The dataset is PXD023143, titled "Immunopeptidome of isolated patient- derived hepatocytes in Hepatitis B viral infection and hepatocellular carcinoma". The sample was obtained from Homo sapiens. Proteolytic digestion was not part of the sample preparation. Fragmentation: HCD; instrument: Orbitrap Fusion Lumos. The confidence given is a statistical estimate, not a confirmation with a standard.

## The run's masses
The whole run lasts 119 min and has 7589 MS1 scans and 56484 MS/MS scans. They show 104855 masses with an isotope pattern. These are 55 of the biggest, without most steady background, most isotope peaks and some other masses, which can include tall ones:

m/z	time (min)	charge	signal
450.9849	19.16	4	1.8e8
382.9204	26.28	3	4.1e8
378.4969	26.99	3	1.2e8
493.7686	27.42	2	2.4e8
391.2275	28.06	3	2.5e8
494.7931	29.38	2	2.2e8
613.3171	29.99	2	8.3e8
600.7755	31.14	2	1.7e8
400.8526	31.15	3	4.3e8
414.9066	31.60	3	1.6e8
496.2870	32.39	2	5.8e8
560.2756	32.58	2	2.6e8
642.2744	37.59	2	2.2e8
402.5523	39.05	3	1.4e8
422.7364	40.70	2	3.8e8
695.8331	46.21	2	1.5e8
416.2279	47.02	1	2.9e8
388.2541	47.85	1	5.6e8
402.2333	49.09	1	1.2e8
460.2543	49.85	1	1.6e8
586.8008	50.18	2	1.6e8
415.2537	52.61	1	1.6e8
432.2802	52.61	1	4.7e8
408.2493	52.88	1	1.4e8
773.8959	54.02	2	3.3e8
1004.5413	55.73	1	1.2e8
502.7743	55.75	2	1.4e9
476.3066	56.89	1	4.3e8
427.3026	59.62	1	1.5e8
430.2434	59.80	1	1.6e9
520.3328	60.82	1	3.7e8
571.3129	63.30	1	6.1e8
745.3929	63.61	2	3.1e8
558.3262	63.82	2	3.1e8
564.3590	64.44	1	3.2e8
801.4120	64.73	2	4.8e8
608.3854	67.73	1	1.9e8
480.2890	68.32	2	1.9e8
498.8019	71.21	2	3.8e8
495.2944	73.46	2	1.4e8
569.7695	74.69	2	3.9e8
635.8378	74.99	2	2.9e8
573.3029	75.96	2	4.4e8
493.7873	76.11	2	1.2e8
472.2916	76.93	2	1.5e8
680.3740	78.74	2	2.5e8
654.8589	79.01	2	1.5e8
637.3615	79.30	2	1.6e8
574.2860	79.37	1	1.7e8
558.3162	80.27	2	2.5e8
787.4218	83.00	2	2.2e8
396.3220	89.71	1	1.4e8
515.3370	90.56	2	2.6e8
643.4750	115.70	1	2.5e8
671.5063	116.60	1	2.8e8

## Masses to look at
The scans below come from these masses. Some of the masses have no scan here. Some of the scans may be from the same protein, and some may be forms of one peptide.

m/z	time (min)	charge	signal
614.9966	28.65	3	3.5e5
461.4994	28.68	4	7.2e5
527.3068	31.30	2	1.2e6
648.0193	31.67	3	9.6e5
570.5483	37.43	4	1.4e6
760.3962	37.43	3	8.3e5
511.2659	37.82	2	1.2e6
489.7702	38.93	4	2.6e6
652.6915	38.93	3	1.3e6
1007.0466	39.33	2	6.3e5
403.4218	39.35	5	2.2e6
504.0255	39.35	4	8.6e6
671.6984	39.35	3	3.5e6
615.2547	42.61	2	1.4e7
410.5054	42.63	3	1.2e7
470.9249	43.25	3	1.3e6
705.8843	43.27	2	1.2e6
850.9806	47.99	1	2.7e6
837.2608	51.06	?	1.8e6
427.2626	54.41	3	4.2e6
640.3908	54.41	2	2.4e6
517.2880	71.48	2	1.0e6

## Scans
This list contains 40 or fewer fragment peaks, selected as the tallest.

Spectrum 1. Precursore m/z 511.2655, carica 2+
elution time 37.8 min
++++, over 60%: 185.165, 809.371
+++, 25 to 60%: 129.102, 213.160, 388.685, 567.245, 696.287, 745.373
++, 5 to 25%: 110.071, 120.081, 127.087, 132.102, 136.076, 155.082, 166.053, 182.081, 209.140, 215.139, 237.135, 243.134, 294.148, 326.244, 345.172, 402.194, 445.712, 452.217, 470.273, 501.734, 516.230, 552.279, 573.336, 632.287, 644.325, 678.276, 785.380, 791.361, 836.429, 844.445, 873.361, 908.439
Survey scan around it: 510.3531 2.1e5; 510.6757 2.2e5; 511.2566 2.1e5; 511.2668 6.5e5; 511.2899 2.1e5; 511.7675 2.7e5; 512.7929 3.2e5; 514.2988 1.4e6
Possible identities:
1. IVLEDGTKM(+15.99) - 99%
Annotation: {"y1": 166.053, "a2": 185.165, "b2": 213.160, "int LE-CO": 215.139, "int LE": 243.134, "y2": 294.148, "b3": 326.244, "y4": 452.217, "y5": 567.245, "y6-CH4SO": 632.287, "y6-H2O": 678.276, "y6": 696.287, "y7-CH4SO": 745.373, "y7-H2O": 791.361, "y7": 809.371, "y8-CH4SO": 844.445, "y8": 908.439}

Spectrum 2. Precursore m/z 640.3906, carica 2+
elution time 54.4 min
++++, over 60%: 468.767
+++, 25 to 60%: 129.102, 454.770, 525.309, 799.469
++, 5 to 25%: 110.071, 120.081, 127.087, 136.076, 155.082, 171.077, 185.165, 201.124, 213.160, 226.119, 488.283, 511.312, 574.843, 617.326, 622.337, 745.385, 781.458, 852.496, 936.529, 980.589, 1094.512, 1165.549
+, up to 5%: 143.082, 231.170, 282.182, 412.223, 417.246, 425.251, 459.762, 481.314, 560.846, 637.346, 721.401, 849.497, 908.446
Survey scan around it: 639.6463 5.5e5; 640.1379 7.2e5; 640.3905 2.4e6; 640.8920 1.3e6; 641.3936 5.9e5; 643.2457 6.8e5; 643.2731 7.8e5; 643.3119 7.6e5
Possible identities:
1. LSVKAQTAHIVL - 99%
Annotation: {"imm(H)": 110.071, "b2": 201.124, "y2-H2O": 213.160, "y2": 231.170, "b3-H2O": 282.182, "b9-H2O(2+)": 459.762, "b9(2+)": 468.767, "y4": 481.314, "b10(2+)": 525.309, "b11(2+)": 574.843, "y7": 781.458, "b8": 799.469, "y8": 852.496, "b9": 936.529, "y9": 980.589}

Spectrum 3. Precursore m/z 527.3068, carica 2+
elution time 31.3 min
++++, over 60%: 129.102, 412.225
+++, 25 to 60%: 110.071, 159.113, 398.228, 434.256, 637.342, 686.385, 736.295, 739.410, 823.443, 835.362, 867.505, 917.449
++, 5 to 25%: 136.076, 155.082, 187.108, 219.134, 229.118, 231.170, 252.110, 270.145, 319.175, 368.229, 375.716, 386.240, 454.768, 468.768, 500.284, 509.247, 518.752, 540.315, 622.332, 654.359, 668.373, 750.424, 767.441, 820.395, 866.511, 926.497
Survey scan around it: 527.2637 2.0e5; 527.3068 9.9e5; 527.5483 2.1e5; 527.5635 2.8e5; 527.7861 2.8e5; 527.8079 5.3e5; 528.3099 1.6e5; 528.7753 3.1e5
Possible identities:
1. SVKAQTAHIV - 99%
Annotation: {"imm(H)": 110.071, "a2": 159.113, "b2": 187.108, "y2": 231.170, "y3": 368.229, "b4": 386.240, "b8(2+)": 412.225, "y8(2+)": 434.256, "b9(2+)": 468.768, "y5": 540.315, "y6": 668.373, "b7": 686.385, "y7": 739.410, "b8": 823.443, "y8": 867.505}

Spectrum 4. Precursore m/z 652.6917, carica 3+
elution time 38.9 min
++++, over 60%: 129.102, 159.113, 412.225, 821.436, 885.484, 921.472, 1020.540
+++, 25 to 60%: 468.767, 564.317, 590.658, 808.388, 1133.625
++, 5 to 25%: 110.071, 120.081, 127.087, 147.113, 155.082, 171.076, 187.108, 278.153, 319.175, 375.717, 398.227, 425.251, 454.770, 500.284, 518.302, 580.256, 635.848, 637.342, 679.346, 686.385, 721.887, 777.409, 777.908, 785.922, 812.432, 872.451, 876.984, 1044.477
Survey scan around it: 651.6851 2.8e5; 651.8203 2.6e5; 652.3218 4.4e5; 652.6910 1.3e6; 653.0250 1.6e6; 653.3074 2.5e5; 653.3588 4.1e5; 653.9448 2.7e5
Relative to scan 3, the neutral mass is about 902.45 Da heavier. Recurring here: scan 3's b2, b7, b8(2+) and b9(2+). Moved by the same mass, divided by the ion's charge: that scan's y2 to 1133.625 (y10 here), y8(2+) to 885.484 (y16(2+) here).
Possible identities:
1. SVKAQTAHIVLEDGTKMK - 99%
Annotation: {"imm(H)": 110.071, "y1-H2O": 129.102, "y1": 147.113, "a2": 159.113, "b2": 187.108, "y2": 278.153, "b8(2+)": 412.225, "b9(2+)": 468.767, "b10(2+)": 518.302, "y5": 564.317, "y16(3+)": 590.658, "y11(2+)": 635.848, "y6": 679.346, "b7": 686.385, "y13(2+)": 721.887, "y14-NH3(2+)": 777.409, "y14-NH3(2+)+i": 777.908, "y14(2+)": 785.922, "y7": 808.388, "y15-H2O(2+)": 812.432, "y15(2+)": 821.436, "y16(2+)": 885.484, "y8": 921.472, "y9": 1020.540, "y10": 1133.625}

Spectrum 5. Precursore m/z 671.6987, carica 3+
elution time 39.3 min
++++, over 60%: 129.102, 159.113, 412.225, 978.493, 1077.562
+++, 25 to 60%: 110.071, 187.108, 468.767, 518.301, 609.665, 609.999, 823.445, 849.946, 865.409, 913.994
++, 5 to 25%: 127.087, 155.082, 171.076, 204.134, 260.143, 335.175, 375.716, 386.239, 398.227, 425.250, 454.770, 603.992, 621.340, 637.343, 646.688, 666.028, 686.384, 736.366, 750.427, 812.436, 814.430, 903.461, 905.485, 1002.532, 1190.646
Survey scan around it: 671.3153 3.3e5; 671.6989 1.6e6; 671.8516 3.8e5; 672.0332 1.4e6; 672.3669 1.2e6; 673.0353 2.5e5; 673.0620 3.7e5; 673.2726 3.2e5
Compared with scan 4, this peptide measures about 57.02 Da heavier. The peaks in common include scan 4's b2, b7, b8(2+), b9(2+) and b10(2+). Moved by the same mass: scan 4's y1 to 204.134 (y2 here), y2 to 335.175 (y3 here), y5 to 621.340 (y6 here), y6 to 736.366 (y7 here), y7 to 865.409 (y8 here).
Possible identities:
1. SVKAQTAHIVLEDGTKMKG - 99%
Annotation: {"imm(H)": 110.071, "a2": 159.113, "b2": 187.108, "y2": 204.134, "int KM": 260.143, "y3": 335.175, "b4": 386.239, "b8(2+)": 412.225, "b9(2+)": 468.767, "b10(2+)": 518.301, "y17(3+)": 609.665, "y17(3+)+i": 609.999, "y6": 621.340, "parent-NH3(3+)": 666.028, "b7": 686.384, "y7": 736.366, "y15(2+)": 814.430, "b8": 823.445, "y16(2+)": 849.946, "y8": 865.409, "b17(2+)": 905.485, "y17(2+)": 913.994, "y9": 978.493, "y10": 1077.562, "y11": 1190.646}

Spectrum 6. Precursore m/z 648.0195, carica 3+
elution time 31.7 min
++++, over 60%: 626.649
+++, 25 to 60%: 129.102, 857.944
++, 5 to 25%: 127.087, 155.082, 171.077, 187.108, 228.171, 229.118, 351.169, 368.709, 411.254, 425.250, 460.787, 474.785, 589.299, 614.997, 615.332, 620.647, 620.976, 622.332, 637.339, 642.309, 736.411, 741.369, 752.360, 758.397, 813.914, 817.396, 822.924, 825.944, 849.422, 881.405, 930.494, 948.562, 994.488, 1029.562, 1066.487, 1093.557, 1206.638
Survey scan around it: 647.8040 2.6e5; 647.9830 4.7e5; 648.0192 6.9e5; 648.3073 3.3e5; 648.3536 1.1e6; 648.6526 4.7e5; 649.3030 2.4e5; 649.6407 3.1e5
Possible identities:
1. VKAQTAHIVLEDGTKM(+15.99)KG - 99%
Annotation: {"y2-NH3": 187.108, "b2": 228.171, "y3": 351.169, "b7(2+)": 368.709, "b8(2+)": 425.250, "b9(2+)": 474.785, "y17(3+)": 614.997, "y17(3+)+i": 615.332, "y6": 637.339, "b7": 736.411, "y7": 752.360, "y14(2+)": 758.397, "y15-NH3(2+)": 813.914, "y16-CH4SO(2+)": 825.944, "y16(2+)": 857.944, "y8": 881.405, "y9-CH4SO": 930.494, "b9": 948.562, "y9": 994.488, "y10-CH4SO": 1029.562, "y10": 1093.557, "y11": 1206.638}

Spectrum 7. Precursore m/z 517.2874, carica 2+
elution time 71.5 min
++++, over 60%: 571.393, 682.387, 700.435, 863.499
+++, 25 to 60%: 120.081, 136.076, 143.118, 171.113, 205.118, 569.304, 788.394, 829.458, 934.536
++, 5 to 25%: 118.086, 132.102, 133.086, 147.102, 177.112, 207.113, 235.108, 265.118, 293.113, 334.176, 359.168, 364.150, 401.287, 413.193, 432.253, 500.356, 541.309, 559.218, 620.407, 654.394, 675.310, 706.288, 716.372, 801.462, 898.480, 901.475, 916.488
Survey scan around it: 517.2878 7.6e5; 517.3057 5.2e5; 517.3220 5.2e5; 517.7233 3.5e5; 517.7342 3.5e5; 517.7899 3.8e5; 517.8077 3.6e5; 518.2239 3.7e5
Possible identities:
1. SRDPIIFSV - 99%
Annotation: {"y1": 118.086, "imm(F)": 120.081, "y2": 205.118, "y3-H2O": 334.176, "b3": 359.168, "a5": 541.309, "b5": 569.304, "a6": 654.394, "b6": 682.387, "a7": 801.462, "b7": 829.458, "b8-H2O": 898.480, "b8": 916.488}
Looks chimeric with: VAYEAVLRL (2+), giving y1 132.102, b2 171.113, y3 401.287, y4 500.356, y5 571.393, y6 700.435, y7 863.499, y8 934.536

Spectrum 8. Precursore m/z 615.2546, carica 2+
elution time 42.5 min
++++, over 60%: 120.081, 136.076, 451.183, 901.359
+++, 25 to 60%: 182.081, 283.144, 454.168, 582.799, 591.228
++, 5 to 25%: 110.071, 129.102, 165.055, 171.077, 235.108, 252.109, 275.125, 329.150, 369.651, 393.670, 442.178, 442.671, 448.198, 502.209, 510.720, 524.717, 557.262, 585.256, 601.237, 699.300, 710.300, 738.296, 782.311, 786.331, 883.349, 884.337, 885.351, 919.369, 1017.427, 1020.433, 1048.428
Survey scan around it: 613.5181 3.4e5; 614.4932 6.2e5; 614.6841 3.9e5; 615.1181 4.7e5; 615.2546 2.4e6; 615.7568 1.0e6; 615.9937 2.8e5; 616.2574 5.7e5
Possible identities:
1. YFHHNSDFY - 99%
Annotation: {"imm(H)": 110.071, "imm(F)": 120.081, "imm(Y)": 136.076, "y1": 182.081, "int HN": 252.109, "int HH": 275.125, "a2": 283.144, "y2": 329.150, "b6(2+)": 393.670, "b7-H2O(2+)": 442.178, "b7-NH3(2+)": 442.671, "b3": 448.198, "b7(2+)": 451.183, "int HNSD": 454.168, "b8(2+)": 524.717, "a4": 557.262, "b4": 585.256, "b5": 699.300, "y6": 782.311, "b6": 786.331, "b7-H2O": 883.349, "b7-NH3": 884.337, "b7": 901.359, "y7": 919.369, "a8": 1020.433, "b8": 1048.428}

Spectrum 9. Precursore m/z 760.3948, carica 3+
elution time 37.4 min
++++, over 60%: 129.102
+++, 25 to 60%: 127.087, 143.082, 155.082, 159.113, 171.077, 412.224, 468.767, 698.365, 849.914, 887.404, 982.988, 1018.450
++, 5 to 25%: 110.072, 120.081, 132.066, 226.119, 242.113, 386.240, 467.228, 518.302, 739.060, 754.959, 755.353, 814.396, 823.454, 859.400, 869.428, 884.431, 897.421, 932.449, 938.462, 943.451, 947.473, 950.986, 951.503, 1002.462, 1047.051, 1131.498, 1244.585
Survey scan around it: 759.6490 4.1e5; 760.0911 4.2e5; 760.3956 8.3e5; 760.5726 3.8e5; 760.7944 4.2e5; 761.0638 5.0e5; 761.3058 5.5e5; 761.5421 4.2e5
Relative to scan 5, this peptide measures about 266.09 Da heavier. Shared peaks include that scan's b4, b8, b8(2+), b9(2+) and b10(2+). Shifted by that mass, divided by the ion's charge: that scan's y7 to 1002.462 (y9 here), y8 to 1131.498 (y10 here), y9 to 1244.585 (y11 here), y15(2+) to 947.473 (y17(2+) here), y16(2+) to 982.988 (y18(2+) here).
Possible identities:
1. SVKAQTAHIVLEDGTKM(+15.99)KGYS - 90%
Annotation: {"imm(H)": 110.072, "a2": 159.113, "b4": 386.240, "b8(2+)": 412.224, "b9(2+)": 468.767, "b10(2+)": 518.302, "y19(3+)": 698.365, "parent-CH4SO(3+)": 739.060, "b8": 823.454, "y8-H2O": 869.428, "y17-H2O(2+)": 938.462, "y17(2+)": 947.473, "y18(2+)": 982.988, "y9": 1002.462, "y19(2+)": 1047.051, "y10": 1131.498, "y11": 1244.585}

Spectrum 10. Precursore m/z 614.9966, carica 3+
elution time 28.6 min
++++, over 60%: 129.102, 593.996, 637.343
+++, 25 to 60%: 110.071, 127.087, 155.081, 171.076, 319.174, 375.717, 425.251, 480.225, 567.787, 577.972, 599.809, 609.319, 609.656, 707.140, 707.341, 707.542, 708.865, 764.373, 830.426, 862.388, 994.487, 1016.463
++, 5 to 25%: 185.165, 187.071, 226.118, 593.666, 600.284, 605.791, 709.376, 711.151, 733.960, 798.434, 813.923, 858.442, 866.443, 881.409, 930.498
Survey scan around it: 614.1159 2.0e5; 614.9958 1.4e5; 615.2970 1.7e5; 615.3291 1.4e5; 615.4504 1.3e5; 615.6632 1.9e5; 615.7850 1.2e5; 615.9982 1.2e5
Relative to scan 6, this peptide measures about 99.07 Da lighter. Shared peaks include scan 6's y8 and y9. Shifted by that mass, divided by the ion's charge: scan 6's b7 to 637.343 (b6 here), b7(2+) to 319.174 (b6(2+) here), b8(2+) to 375.717 (b7(2+) here), b9(2+) to 425.251 (b8(2+) here).
Possible identities:
1. KAQTAHIVLEDGTKM(+15.99)KG - 90%
Annotation: {"imm(H)": 110.071, "b6(2+)": 319.174, "b7(2+)": 375.717, "b8(2+)": 425.251, "parent-CH4SO(3+)": 593.666, "parent-NH3(3+)": 609.319, "parent-NH3(3+)+i": 609.656, "b6": 637.343, "y8": 881.409, "y9": 994.487}

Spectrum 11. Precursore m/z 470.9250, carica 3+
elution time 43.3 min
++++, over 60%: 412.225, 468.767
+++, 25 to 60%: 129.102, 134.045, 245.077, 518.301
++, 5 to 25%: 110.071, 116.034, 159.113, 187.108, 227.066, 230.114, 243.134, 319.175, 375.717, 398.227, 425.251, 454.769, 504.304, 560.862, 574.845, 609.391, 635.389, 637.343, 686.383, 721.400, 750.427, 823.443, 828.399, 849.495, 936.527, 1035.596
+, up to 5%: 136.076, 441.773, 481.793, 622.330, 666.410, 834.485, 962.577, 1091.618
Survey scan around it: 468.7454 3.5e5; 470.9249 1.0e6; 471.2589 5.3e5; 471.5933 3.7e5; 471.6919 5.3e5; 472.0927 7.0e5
Compared with scan 3, the neutral mass is about 357.15 Da heavier. Recurring here: scan 3's b2, b7, b8, b8(2+) and b9(2+).
Possible identities:
1. SVKAQTAHIVLED - 99%
Annotation: {"imm(H)": 110.071, "y1-H2O": 116.034, "y1": 134.045, "a2": 159.113, "b2": 187.108, "int QT": 230.114, "int LE": 243.134, "y2-H2O": 245.077, "b8(2+)": 412.225, "b9(2+)": 468.767, "b10(2+)": 518.301, "b11(2+)": 574.845, "b7": 686.383, "b8": 823.443, "b9": 936.527, "b10": 1035.596}

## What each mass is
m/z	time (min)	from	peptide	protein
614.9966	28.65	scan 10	KAQTAHIVLEDGTKM(+15.99)KG	CPS1
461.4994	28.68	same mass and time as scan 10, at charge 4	KAQTAHIVLEDGTKM(+15.99)KG	CPS1
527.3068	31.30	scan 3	SVKAQTAHIV	CPS1
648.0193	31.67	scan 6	VKAQTAHIVLEDGTKM(+15.99)KG	CPS1
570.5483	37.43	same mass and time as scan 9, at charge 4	SVKAQTAHIVLEDGTKM(+15.99)KGYS	CPS1
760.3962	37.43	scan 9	SVKAQTAHIVLEDGTKM(+15.99)KGYS	CPS1
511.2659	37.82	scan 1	IVLEDGTKM(+15.99)	CPS1
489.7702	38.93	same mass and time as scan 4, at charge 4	SVKAQTAHIVLEDGTKMK	CPS1
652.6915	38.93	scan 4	SVKAQTAHIVLEDGTKMK	CPS1
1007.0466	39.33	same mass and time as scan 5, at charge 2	SVKAQTAHIVLEDGTKMKG	CPS1
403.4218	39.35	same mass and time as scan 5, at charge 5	SVKAQTAHIVLEDGTKMKG	CPS1
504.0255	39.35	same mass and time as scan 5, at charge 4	SVKAQTAHIVLEDGTKMKG	CPS1
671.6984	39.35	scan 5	SVKAQTAHIVLEDGTKMKG	CPS1
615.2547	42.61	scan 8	YFHHNSDFY	FCGR3A
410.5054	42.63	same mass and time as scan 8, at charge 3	YFHHNSDFY	FCGR3A
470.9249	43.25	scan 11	SVKAQTAHIVLED	CPS1
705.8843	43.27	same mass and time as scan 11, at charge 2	SVKAQTAHIVLED	CPS1
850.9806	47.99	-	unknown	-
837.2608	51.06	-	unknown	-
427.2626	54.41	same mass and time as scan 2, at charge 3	LSVKAQTAHIVL	CPS1
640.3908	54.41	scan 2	LSVKAQTAHIVL	CPS1
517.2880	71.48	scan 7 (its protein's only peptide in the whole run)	SRDPIIFSV	BMS1 (rests on one peptide)

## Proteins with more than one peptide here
- Scans 1, 2, 3, 4, 5, 6, 9, 10 and 11: 9 peptides of Carbamoyl-phosphate synthase [ammonia], mitochondrial (CPS1, P31327). These scans cover residues 39-60 of its 1500 residues.